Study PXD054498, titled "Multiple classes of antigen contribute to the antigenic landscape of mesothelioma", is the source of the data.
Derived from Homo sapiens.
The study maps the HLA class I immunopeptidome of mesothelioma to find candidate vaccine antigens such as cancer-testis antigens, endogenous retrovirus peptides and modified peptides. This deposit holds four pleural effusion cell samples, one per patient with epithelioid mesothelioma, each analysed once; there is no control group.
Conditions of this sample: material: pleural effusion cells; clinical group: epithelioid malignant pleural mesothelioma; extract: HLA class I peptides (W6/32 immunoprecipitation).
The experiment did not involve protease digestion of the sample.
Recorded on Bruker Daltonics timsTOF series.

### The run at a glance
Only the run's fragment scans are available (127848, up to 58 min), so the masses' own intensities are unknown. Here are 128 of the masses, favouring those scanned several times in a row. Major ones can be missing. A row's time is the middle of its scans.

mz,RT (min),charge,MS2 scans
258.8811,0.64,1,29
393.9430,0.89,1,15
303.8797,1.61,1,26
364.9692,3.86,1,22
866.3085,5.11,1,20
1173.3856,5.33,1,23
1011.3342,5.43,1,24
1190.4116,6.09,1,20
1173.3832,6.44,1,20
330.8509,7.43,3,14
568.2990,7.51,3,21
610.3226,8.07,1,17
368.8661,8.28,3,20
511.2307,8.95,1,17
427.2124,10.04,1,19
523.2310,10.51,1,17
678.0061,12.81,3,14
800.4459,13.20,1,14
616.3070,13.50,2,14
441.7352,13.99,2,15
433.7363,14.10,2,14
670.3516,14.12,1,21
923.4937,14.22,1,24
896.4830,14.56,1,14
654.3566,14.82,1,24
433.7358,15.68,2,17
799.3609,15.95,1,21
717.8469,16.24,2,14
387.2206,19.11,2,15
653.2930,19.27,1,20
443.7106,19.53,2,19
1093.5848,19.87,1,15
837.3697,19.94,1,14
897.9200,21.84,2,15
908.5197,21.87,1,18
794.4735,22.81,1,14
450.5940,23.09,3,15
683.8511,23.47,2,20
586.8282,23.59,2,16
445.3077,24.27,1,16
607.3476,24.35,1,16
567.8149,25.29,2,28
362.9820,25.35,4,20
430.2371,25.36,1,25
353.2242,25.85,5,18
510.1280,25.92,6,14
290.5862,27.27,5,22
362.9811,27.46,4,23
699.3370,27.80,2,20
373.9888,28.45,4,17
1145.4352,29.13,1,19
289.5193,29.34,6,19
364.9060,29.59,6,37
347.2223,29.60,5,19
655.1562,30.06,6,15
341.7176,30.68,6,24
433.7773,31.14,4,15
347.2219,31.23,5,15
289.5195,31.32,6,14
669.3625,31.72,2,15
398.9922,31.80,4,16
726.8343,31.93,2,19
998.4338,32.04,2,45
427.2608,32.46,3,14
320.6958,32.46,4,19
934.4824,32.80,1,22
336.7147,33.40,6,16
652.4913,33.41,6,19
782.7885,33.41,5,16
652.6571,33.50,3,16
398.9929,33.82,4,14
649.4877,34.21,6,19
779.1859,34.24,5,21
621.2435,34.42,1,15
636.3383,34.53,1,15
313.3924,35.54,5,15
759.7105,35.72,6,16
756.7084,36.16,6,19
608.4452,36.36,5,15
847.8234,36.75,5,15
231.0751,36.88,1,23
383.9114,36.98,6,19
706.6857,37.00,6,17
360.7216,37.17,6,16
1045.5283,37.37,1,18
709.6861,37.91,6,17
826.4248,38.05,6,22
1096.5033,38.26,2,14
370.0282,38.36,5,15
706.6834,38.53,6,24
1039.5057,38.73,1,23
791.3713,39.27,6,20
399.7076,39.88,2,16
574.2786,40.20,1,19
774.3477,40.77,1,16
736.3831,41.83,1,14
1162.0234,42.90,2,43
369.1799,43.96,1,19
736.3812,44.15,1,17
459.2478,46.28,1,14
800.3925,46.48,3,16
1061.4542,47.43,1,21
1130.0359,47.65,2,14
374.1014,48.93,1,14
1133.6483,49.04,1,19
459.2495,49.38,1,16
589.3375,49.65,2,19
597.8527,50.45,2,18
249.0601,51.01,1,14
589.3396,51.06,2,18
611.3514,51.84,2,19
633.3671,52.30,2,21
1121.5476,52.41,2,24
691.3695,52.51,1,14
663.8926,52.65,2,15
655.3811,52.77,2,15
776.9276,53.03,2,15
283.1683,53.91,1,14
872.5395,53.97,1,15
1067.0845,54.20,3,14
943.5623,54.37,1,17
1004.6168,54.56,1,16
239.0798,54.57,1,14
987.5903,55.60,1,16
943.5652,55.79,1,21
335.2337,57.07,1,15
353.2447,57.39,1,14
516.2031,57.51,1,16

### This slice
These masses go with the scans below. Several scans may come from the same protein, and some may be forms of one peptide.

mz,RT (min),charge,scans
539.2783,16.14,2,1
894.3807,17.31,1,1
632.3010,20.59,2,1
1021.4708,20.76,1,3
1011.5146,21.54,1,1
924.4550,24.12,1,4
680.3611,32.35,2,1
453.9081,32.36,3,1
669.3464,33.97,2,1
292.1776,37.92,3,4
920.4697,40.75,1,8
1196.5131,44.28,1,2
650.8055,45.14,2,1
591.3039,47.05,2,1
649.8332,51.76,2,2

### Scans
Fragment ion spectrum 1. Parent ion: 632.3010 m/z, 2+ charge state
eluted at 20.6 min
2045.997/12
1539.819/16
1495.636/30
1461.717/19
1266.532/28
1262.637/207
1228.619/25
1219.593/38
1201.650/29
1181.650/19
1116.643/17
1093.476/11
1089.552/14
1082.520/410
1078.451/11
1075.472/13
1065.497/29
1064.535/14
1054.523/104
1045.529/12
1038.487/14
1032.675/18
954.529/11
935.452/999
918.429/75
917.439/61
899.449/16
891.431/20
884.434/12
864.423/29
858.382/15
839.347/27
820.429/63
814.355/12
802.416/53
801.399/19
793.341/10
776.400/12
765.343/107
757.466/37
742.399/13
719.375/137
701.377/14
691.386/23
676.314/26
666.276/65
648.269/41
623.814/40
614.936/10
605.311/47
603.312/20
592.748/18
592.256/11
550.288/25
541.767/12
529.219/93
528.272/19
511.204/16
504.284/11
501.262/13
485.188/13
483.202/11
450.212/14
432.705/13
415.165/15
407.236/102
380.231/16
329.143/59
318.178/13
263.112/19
Annotation: {"y2": 329.143, "y9": 1093.476, "b4": 407.236, "b5": 504.284, "b6": 605.311, "b7": 719.375, "b8": 820.429, "b9": 935.452, "b10": 1082.520, "b10²⁺": 541.767, "y7-H2O": 839.347, "y9-H2O": 1075.472, "b7-H2O": 701.377, "b8-H2O": 802.416, "b9-H2O": 917.439, "b9-NH3": 918.429, "b10-H2O": 1064.535, "b10-NH3": 1065.497, "a7": 691.386, "a10": 1054.523, "internal-HPTN": 450.212, "internal-PTNTD": 529.219}
Likeliest peptide: AVVHPTNTDFY
Confidence in the match: 99%
Other possibilities: nothing close
Source protein: Core histone macro-H2A.1 (MACROH2A1, O75367)

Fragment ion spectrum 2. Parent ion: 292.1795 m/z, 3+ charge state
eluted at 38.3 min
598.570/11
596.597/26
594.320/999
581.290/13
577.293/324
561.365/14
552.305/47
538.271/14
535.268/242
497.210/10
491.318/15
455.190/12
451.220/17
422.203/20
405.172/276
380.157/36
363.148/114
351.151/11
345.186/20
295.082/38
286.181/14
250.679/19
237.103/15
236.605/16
Annotation: -
Likeliest peptide: none found

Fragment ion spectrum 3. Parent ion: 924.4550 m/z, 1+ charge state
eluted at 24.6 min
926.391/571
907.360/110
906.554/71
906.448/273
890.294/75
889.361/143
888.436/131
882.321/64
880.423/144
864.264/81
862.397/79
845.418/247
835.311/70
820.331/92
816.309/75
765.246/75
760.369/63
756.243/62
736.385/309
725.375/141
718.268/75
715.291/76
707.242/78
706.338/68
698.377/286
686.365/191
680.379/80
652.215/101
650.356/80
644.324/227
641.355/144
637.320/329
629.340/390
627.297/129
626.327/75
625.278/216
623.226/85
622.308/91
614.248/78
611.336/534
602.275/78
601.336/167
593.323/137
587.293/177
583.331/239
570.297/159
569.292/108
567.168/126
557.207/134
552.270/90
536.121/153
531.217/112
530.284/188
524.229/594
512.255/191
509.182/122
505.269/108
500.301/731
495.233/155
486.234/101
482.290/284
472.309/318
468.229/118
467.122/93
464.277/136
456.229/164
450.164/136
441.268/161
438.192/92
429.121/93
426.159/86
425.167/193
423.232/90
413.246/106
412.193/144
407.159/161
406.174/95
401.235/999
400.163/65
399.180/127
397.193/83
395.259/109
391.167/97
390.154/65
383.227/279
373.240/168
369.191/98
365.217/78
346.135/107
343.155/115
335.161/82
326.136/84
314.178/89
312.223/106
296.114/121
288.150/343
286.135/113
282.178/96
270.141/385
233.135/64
Annotation: {"y3": 296.114, "y4": 425.167, "y5": 524.229, "y6": 637.320, "y7": 736.385, "b3": 288.150, "b4": 401.235, "b5": 500.301, "b6": 629.340, "b7": 686.365, "y4-H2O": 407.159, "b4-H2O": 383.227, "b5-H2O": 482.290, "b6-H2O": 611.336, "b8-H2O": 725.375, "a4": 373.240, "a5": 472.309, "precursor-H2O": 906.448, "internal-VEG": 286.135, "internal-VLV": 312.223, "internal-VEGG": 343.155, "internal-VLVE": 441.268}
Likeliest peptide: STVLVEGGY
Confidence in the match: 99%
Other possibilities: nothing close
Source protein: DAZ-associated protein 2 (DAZAP2, Q15038)

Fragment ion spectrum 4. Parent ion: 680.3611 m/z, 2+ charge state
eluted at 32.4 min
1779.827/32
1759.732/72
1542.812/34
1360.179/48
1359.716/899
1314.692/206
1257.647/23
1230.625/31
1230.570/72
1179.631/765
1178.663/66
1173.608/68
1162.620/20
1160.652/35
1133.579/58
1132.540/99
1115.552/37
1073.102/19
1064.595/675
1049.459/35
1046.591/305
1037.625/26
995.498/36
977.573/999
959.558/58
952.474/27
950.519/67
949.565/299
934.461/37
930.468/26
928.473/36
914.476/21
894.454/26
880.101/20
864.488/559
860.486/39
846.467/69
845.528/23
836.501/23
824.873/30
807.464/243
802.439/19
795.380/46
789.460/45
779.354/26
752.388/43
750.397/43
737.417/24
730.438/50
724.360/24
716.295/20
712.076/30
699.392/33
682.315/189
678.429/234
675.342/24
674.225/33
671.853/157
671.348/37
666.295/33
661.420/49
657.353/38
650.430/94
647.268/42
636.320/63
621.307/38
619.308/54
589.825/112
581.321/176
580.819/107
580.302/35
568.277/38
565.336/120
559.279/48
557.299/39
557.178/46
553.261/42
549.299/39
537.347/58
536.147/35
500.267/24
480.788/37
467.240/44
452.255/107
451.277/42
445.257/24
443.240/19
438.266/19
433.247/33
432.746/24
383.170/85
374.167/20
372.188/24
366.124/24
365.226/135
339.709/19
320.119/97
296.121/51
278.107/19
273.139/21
Annotation: {"y2": 296.121, "y5": 553.261, "y6": 682.315, "y7": 795.380, "y9": 995.498, "y10": 1132.540, "b3": 365.226, "b4": 452.255, "b5": 565.336, "b6": 678.429, "b6²⁺": 339.709, "b7": 807.464, "b8": 864.488, "b8²⁺": 432.746, "b9": 977.573, "b10": 1064.595, "b11": 1178.663, "b11²⁺": 589.825, "y2-H2O": 278.107, "y3-NH3": 366.124, "y10-NH3": 1115.552, "b7-H2O": 789.460, "b8-H2O": 846.467, "b9-H2O": 959.558, "b9-NH3²⁺": 480.788, "b10-H2O": 1046.591, "b11-H2O": 1160.652, "b11-H2O²⁺": 580.819, "b11-NH3²⁺": 581.321, "a5": 537.347, "a6": 650.430, "a8": 836.501, "a9": 949.565, "precursor-H2O²⁺": 671.348, "precursor-NH3²⁺": 671.853, "precursor": 1359.716, "internal-GISN": 372.188, "internal-SLLE": 443.240}
Likeliest peptide: KVHSLLEGISNY
Confidence in the match: 99%
Other possibilities: nothing close
Source protein: BTB/POZ domain-containing protein KCTD6 (KCTD6, Q8NC69)

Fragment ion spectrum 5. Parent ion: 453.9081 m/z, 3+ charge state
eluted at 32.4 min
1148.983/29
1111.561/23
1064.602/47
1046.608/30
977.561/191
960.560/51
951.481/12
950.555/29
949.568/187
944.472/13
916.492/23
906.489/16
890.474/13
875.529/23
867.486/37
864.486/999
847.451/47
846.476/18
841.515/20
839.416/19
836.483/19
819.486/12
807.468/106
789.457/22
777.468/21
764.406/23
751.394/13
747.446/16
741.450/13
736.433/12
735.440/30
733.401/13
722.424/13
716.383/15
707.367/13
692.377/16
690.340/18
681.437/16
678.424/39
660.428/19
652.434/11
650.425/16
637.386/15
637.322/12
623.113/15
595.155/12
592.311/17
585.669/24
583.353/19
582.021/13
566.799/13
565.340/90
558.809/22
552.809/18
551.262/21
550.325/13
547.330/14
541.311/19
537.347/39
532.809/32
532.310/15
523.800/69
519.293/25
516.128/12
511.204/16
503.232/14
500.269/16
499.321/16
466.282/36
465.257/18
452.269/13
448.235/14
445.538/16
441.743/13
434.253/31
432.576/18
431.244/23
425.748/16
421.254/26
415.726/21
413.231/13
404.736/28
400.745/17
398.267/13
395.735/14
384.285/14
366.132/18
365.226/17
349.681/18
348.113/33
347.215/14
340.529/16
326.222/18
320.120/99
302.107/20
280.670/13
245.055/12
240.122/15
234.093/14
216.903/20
Same neutral mass as scan 4, at another charge and at about the same time. Recurring here: that scan's b3, b5, b6, b7, b8, b9 and b10.
Annotation: {"b3": 365.226, "b5": 565.340, "b6": 678.424, "b7": 807.468, "b8": 864.486, "b9": 977.561, "b10": 1064.602, "b10²⁺": 532.809, "y3-NH3": 366.132, "b3-H2O": 347.215, "b4-H2O": 434.253, "b5-H2O": 547.330, "b7-H2O": 789.457, "b8-H2O": 846.476, "b8-NH3": 847.451, "b10-H2O²⁺": 523.800, "a5": 537.347, "a6": 650.425, "a8": 836.483, "a9": 949.568, "precursor-NH3³⁺": 448.235, "internal-LLEG": 413.231}
Likeliest peptide: KVHSLLEGISNY
Confidence in the match: 99%
Other possibilities: nothing close
Source protein: BTB/POZ domain-containing protein KCTD6 (KCTD6, Q8NC69)

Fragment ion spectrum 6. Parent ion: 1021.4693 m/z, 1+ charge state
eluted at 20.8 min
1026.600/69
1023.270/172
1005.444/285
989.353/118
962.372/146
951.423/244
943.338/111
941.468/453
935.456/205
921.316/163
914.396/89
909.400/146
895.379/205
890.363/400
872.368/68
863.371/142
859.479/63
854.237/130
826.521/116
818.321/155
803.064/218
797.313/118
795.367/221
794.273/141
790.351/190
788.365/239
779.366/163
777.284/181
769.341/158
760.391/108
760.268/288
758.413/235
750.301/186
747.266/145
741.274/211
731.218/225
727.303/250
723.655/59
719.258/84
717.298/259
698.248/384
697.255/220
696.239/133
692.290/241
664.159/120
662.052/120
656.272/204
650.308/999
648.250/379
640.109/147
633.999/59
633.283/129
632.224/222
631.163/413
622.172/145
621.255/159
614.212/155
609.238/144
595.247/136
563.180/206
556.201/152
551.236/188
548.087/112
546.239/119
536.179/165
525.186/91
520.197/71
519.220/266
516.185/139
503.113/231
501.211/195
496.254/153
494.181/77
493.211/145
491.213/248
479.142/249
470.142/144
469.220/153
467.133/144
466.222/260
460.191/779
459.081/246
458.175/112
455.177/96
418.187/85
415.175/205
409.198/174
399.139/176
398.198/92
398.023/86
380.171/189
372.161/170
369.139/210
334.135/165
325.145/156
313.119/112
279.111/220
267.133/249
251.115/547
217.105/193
Annotation: {"y3": 409.198, "y4": 466.222, "y6": 650.308, "b3": 372.161, "b7": 727.303, "b8": 890.363, "y6-NH3": 633.283, "y7-H2O": 769.341, "b6-H2O": 595.247}
Likeliest peptide: SFHPSGNYL
Confidence in the match: 90%
Other possibilities: nothing close
Source protein: POC1 centriolar protein homolog A (POC1A, Q8NBT0) (or a close relative)

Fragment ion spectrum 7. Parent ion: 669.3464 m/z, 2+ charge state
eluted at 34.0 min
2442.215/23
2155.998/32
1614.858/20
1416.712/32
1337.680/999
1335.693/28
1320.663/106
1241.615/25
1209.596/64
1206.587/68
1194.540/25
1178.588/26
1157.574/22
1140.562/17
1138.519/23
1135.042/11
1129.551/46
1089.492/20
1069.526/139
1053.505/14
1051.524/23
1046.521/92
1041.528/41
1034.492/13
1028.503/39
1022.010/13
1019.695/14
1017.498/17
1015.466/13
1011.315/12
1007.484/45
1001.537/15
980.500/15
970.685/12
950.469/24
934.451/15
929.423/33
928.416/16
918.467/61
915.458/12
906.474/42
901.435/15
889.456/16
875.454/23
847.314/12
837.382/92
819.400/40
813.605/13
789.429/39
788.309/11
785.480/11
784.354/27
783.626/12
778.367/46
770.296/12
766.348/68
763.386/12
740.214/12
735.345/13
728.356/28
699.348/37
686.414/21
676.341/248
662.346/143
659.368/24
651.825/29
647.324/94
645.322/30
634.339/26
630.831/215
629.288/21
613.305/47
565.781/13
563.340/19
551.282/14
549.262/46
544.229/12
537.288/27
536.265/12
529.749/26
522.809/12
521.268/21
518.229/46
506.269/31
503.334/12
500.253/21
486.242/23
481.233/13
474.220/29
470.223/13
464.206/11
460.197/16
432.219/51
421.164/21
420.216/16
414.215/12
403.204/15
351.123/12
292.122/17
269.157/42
Annotation: {"y2": 269.157, "y3": 432.219, "y5": 676.341, "y6": 789.429, "y7": 918.467, "y8": 1046.521, "y9": 1209.596, "b3": 420.216, "b4": 549.262, "b5": 662.346, "b7": 906.474, "b8": 1069.526, "b9": 1206.587, "y3-H2O": 414.215, "y8-H2O": 1028.503, "b5-NH3": 645.322, "b8-H2O": 1051.524, "a4": 521.268, "a8": 1041.528, "a9": 1178.588, "precursor": 1337.680, "internal-YQE": 421.164}
Likeliest peptide: KYQEIPFYHI
Confidence in the match: 99%
Other possibilities: nothing close
Source protein: Netrin receptor UNC5B (UNC5B, Q8IZJ1)

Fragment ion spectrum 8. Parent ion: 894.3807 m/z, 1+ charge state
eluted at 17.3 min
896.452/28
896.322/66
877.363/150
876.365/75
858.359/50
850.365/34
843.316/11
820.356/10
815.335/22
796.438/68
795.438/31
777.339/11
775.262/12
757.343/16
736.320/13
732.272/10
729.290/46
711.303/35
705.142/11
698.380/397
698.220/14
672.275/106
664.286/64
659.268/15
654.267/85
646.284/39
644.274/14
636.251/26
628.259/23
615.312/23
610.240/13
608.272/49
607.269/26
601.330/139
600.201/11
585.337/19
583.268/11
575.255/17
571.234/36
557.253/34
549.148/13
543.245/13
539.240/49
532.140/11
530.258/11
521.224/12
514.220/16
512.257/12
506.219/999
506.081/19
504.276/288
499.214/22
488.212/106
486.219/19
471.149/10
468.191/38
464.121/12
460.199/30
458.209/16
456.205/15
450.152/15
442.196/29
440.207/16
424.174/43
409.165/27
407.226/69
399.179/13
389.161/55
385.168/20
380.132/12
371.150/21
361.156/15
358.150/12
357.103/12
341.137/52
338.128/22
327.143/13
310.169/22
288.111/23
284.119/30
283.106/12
Annotation: {"y3": 338.128, "y4": 409.165, "y5": 506.219, "y6": 607.269, "y7": 664.286, "b3": 288.111, "b4": 389.161, "b5": 486.219, "b6": 557.253, "b7": 672.275, "b8": 729.290, "y5-H2O": 488.212, "y7-H2O": 646.284, "b4-H2O": 371.150, "b5-H2O": 468.191, "b6-H2O": 539.240, "b7-H2O": 654.267, "b8-H2O": 711.303, "a7": 644.274, "precursor-H2O": 876.365, "precursor-NH3": 877.363, "internal-PAD": 284.119, "internal-PADG": 341.137, "internal-EGTP": 385.168}
Likeliest peptide: TEGTPADGF
Confidence in the match: 99%
Other possibilities: nothing close
Source protein: Core histone macro-H2A.1 (MACROH2A1, O75367)

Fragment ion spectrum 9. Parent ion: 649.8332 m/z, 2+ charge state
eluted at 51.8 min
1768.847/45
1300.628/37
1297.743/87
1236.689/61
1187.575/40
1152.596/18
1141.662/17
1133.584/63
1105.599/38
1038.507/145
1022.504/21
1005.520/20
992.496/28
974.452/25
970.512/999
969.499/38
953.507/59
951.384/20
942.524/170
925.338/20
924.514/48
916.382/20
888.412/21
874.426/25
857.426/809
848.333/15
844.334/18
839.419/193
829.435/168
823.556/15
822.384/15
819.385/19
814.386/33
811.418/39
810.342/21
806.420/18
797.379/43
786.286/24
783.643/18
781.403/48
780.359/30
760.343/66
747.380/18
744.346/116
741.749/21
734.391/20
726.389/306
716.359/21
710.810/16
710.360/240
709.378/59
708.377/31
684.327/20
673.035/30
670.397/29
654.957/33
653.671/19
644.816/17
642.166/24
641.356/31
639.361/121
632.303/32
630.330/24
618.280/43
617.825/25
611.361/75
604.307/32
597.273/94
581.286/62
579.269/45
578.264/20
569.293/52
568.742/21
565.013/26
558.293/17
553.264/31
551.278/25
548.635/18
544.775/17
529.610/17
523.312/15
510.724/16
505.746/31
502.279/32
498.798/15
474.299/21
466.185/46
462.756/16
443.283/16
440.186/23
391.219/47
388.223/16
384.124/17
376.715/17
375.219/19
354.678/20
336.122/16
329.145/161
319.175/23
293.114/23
Annotation: {"y2": 329.145, "y6": 797.379, "y8": 1038.507, "b5": 639.361, "b6": 726.389, "b7": 857.426, "b8": 970.512, "b9": 1133.584, "b6-H2O": 708.377, "b6-NH3": 709.378, "b7-H2O": 839.419, "b8-NH3": 953.507, "b9-H2O²⁺": 558.293, "a5": 611.361, "a7": 829.435, "a8": 942.524}
Likeliest peptide: LFIQHSMIYF
Confidence in the match: 99%
Other possibilities: nothing close
Source protein: Membralin (TMEM259, Q4ZIN3)

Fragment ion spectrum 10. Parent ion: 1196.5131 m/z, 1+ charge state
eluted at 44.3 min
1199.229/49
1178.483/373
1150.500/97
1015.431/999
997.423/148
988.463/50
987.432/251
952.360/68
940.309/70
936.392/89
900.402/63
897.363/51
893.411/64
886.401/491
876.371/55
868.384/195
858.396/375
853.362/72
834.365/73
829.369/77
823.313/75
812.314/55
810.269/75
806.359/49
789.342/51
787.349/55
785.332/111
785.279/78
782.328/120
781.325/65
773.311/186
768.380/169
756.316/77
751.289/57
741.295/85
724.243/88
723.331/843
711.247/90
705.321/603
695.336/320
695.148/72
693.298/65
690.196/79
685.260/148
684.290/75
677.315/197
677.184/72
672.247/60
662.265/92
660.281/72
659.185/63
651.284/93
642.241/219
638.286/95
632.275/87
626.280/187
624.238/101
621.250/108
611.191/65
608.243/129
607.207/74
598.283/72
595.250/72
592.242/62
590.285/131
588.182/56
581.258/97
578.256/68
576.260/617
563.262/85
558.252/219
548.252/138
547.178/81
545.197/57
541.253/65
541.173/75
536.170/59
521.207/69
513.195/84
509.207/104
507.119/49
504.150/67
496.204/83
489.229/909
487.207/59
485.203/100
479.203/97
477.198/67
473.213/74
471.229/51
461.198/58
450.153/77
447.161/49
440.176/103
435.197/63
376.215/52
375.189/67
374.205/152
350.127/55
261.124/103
Annotation: {"y4": 621.250, "y6": 823.313, "y7": 936.392, "b2": 261.124, "b3": 374.205, "b4": 489.229, "b5": 576.260, "b6": 723.331, "b7": 886.401, "b8": 1015.431, "b4-H2O": 471.229, "b5-H2O": 558.252, "b6-H2O": 705.321, "b7-H2O": 868.384, "b8-H2O": 997.423, "a6": 695.336, "a7": 858.396, "a8": 987.432, "precursor-H2O": 1178.483, "internal-DSF": 350.127, "internal-FYE": 440.176, "internal-YLDS": 479.203, "internal-DSFY": 513.195}
Likeliest peptide: PYLDSFYEY
Confidence in the match: 99%
Other possibilities: nothing close
Source protein: E3 ubiquitin-protein ligase RNF103 (RNF103, O00237)

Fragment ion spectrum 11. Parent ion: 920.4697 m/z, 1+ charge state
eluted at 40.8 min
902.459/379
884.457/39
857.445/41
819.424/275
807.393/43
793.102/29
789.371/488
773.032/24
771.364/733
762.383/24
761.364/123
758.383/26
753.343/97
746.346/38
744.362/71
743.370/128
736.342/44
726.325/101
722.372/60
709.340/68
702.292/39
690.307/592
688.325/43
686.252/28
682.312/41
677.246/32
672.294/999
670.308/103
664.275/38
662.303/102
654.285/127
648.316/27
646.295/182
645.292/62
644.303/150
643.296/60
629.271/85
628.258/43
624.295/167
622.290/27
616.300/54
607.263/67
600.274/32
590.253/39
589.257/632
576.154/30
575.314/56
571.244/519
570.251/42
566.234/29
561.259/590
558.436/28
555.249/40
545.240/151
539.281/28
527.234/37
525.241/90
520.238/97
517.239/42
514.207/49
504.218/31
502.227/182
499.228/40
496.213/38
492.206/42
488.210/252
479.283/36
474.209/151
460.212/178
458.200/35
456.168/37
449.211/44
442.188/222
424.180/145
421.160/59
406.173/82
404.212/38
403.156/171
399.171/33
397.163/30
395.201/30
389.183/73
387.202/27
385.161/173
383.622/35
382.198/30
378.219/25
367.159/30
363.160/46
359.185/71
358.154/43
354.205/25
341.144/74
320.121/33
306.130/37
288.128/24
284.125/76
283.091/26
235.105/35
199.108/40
Annotation: {"y4": 479.283, "y7": 722.372, "y8": 819.424, "b2": 199.108, "b4": 385.161, "b5": 442.188, "b6": 589.257, "b7": 690.307, "b8": 789.371, "b4-H2O": 367.159, "b5-H2O": 424.180, "b6-H2O": 571.244, "b7-H2O": 672.294, "b8-H2O": 771.364, "a6": 561.259, "a7": 662.303, "precursor-H2O": 902.459, "internal-PAD": 284.125, "internal-DGF": 320.121, "internal-PADG": 341.144, "internal-PADGF": 488.210, "b6 isotope": 590.253}
Likeliest peptide: TPADGFTVL
Confidence in the match: 99%
Other possibilities: nothing close
Source protein: Core histone macro-H2A.1 (MACROH2A1, O75367)

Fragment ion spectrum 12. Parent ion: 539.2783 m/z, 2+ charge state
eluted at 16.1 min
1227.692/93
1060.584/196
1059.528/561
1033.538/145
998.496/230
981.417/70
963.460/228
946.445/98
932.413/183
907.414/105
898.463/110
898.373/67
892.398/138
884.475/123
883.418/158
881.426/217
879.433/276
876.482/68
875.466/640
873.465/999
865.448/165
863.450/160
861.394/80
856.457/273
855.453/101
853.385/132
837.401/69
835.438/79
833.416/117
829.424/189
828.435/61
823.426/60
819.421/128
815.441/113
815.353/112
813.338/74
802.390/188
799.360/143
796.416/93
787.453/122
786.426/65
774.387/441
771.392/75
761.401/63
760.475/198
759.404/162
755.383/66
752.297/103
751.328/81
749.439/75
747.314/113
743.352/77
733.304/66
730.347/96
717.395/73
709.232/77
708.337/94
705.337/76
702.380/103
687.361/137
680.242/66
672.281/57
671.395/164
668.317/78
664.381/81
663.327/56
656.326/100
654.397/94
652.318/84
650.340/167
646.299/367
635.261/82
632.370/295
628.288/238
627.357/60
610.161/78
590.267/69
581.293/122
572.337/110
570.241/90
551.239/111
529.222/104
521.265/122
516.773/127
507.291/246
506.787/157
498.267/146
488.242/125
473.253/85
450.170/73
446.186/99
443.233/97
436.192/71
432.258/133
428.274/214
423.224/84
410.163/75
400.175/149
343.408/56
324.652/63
Annotation: {"y3": 432.258, "y5": 632.370, "y6": 760.475, "b4": 446.186, "b6": 646.299, "b7": 774.387, "b8": 873.465, "b5-H2O": 529.222, "b6-H2O": 628.288, "b8-H2O": 855.453}
Likeliest peptide: SDDKTVKVW
Confidence in the match: 99%
Other possibilities: nothing close
Source protein: POC1 centriolar protein homolog A (POC1A, Q8NBT0)

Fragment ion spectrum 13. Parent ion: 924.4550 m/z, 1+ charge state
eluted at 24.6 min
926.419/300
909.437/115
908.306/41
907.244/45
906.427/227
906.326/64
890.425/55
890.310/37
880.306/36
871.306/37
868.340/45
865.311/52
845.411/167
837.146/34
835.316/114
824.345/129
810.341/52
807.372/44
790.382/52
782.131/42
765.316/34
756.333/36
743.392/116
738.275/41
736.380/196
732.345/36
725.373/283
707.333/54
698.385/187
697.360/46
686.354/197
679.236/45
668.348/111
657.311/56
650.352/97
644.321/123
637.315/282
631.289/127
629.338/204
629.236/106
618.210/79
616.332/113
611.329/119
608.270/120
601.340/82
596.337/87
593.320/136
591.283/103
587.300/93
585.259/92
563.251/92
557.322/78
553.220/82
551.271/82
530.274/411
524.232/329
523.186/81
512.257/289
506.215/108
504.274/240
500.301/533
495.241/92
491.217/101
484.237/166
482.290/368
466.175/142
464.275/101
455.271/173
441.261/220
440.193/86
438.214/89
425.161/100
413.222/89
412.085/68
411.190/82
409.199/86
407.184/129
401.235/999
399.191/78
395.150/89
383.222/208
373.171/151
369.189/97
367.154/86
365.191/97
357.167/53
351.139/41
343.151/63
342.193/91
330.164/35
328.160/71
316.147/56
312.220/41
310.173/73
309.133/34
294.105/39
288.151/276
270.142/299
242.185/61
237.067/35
The same precursor as scan 3 and at about the same time. The peaks in common include that scan's b4, b5, b6, b7, y4, y5, y6 and y7.
Annotation: {"y4": 425.161, "y5": 524.232, "y6": 637.315, "y7": 736.380, "b3": 288.151, "b4": 401.235, "b5": 500.301, "b6": 629.338, "b7": 686.354, "b8": 743.392, "y5-H2O": 506.215, "b4-H2O": 383.222, "b5-H2O": 482.290, "b6-H2O": 611.329, "b7-H2O": 668.348, "b8-H2O": 725.373, "a6": 601.340, "precursor-H2O": 906.427, "internal-VLV": 312.220, "internal-LVE": 342.193, "internal-VEGG": 343.151, "internal-VLVE": 441.261}
Likeliest peptide: STVLVEGGY
Confidence in the match: 99%
Other possibilities: nothing close
Source protein: DAZ-associated protein 2 (DAZAP2, Q15038)

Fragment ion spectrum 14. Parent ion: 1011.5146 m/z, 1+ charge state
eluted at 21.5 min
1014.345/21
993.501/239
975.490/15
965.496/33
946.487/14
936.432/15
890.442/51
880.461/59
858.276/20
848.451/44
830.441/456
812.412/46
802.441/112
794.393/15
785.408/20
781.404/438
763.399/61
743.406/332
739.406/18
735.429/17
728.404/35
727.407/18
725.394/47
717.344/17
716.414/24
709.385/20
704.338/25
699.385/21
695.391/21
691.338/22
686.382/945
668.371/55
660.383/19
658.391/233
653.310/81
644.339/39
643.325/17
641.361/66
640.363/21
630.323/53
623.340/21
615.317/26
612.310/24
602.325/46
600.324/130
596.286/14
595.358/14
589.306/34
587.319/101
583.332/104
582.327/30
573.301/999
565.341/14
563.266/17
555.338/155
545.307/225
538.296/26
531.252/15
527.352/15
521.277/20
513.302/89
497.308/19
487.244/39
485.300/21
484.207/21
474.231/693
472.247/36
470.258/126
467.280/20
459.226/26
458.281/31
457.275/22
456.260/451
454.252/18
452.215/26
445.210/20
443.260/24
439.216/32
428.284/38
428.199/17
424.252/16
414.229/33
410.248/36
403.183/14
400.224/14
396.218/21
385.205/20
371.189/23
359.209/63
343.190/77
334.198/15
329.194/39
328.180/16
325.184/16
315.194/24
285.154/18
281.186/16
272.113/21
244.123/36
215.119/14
Annotation: {"y4": 439.216, "y6": 653.310, "y7": 781.404, "y8": 880.461, "b3": 359.209, "b4": 474.231, "b5": 573.301, "b6": 686.382, "b7": 743.406, "b8": 830.441, "y7-H2O": 763.399, "b6-H2O": 668.371, "b7-H2O": 725.394, "a5": 545.307, "a6": 658.391, "a8": 802.441, "precursor-H2O": 993.501, "internal-KD": 244.123, "internal-DVI": 328.180, "internal-VKD": 343.190, "internal-DVIG": 385.205}
Likeliest peptide: MVKDVIGSY
Confidence in the match: 99%
Other possibilities: nothing close
Source protein: Necdin (NDN, Q99608)

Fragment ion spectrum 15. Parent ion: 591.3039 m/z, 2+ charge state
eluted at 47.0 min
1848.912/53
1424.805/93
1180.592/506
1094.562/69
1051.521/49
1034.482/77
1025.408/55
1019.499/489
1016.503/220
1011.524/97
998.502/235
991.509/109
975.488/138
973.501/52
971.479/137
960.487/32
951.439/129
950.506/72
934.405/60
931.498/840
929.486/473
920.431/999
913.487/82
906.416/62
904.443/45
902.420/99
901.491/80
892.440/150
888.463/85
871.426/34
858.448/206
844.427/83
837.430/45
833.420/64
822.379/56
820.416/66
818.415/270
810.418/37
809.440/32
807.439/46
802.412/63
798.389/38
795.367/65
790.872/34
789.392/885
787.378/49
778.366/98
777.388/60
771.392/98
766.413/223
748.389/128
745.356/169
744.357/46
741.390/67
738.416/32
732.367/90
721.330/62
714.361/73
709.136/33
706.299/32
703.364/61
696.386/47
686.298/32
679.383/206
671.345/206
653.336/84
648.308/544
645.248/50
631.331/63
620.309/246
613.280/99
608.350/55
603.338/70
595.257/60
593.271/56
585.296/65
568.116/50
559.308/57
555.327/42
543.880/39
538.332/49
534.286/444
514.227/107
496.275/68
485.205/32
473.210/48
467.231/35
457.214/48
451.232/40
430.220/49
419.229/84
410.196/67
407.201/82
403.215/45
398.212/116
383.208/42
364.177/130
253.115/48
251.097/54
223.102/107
Annotation: {"y2": 253.115, "y5": 534.286, "y6": 671.345, "y7": 818.415, "y8": 931.498, "y9": 1094.562, "b2": 251.097, "b3": 364.177, "b5": 648.308, "b6": 745.356, "b7": 858.448, "b8": 929.486, "b9": 1016.503, "y4-H2O": 419.229, "y6-H2O": 653.336, "y8-H2O": 913.487, "b9-H2O": 998.502, "a2": 223.102, "a5": 620.309, "a8": 901.491, "internal-LFH": 398.212}
Likeliest peptide: SYLFHPIASF
Confidence in the match: 99%
Other possibilities: nothing close
Source protein: E3 ubiquitin-protein ligase RNF103 (RNF103, O00237)

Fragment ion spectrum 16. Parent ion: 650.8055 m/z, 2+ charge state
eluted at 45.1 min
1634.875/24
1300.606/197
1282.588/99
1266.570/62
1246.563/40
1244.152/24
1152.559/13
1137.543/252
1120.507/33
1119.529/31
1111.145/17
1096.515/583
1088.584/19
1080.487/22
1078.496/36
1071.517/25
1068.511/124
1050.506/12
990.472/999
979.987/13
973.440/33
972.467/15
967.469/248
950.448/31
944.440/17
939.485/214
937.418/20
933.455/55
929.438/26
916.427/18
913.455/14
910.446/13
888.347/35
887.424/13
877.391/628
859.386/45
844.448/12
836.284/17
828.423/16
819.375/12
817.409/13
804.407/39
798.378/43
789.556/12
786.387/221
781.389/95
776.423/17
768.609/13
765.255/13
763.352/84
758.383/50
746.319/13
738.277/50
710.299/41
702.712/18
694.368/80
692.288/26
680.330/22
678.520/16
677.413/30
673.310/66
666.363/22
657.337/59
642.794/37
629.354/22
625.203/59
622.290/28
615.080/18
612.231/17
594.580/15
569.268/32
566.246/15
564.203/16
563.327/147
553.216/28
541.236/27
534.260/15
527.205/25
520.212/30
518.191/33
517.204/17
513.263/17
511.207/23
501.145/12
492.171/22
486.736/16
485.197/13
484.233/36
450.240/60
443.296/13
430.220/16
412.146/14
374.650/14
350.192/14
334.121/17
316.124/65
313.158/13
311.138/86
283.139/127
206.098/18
Annotation: {"y3": 520.212, "y5": 763.352, "y6": 877.391, "y7": 990.472, "y8": 1137.543, "y8²⁺": 569.268, "b2": 311.138, "b5": 694.368, "b6": 781.389, "b7": 967.469, "b7²⁺": 484.233, "b8": 1096.515, "y2-H2O": 316.124, "y5-NH3": 746.319, "y6-H2O": 859.386, "y7-H2O": 972.467, "y7-NH3": 973.440, "y7-H2O²⁺": 486.736, "y8-H2O": 1119.529, "y8-NH3": 1120.507, "b7-NH3": 950.448, "b8-H2O": 1078.496, "a2": 283.139, "a5": 666.363, "a7": 939.485, "a8": 1068.511, "precursor": 1300.606, "internal-RSW": 430.220}
Likeliest peptide: YFINRSWEW
Confidence in the match: 99%
Other possibilities: nothing close
Source protein: Fatty acyl-CoA reductase 2 (FAR2, Q96K12)

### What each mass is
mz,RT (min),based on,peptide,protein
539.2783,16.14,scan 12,SDDKTVKVW,POC1A
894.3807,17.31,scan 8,TEGTPADGF,MACROH2A1
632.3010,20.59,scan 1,AVVHPTNTDFY,MACROH2A1
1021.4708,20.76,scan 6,SFHPSGNYL,POC1A (or a close relative)
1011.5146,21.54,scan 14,MVKDVIGSY,NDN
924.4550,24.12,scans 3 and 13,STVLVEGGY,DAZAP2
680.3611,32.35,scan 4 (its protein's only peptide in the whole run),KVHSLLEGISNY,KCTD6 (rests on one peptide)
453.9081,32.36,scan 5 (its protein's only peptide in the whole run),KVHSLLEGISNY,KCTD6 (rests on one peptide)
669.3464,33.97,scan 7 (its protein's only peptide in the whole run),KYQEIPFYHI,UNC5B (rests on one peptide)
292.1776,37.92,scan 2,unlabelled,-
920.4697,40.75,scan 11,TPADGFTVL,MACROH2A1
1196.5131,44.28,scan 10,PYLDSFYEY,RNF103
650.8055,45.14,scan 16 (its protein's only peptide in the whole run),YFINRSWEW,FAR2 (rests on one peptide)
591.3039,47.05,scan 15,SYLFHPIASF,RNF103
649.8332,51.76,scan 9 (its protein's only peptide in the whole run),LFIQHSMIYF,TMEM259 (rests on one peptide)

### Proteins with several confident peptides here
- Scans 1, 8 and 11: 3 peptides of Core histone macro-H2A.1 (MACROH2A1, O75367). These scans cover residues 175-186 and 211-221 of its 369 residues.
- Scans 6 and 12: 2 peptides of POC1 centriolar protein homolog A (POC1A, Q8NBT0). These scans cover residues 122-130 and 236-244 of its 407 residues. 1 of the peptides could also come from a close relative.
- Scans 10 and 15: 2 peptides of E3 ubiquitin-protein ligase RNF103 (RNF103, O00237). These scans cover residues 381-389 and 464-473 of its 685 residues.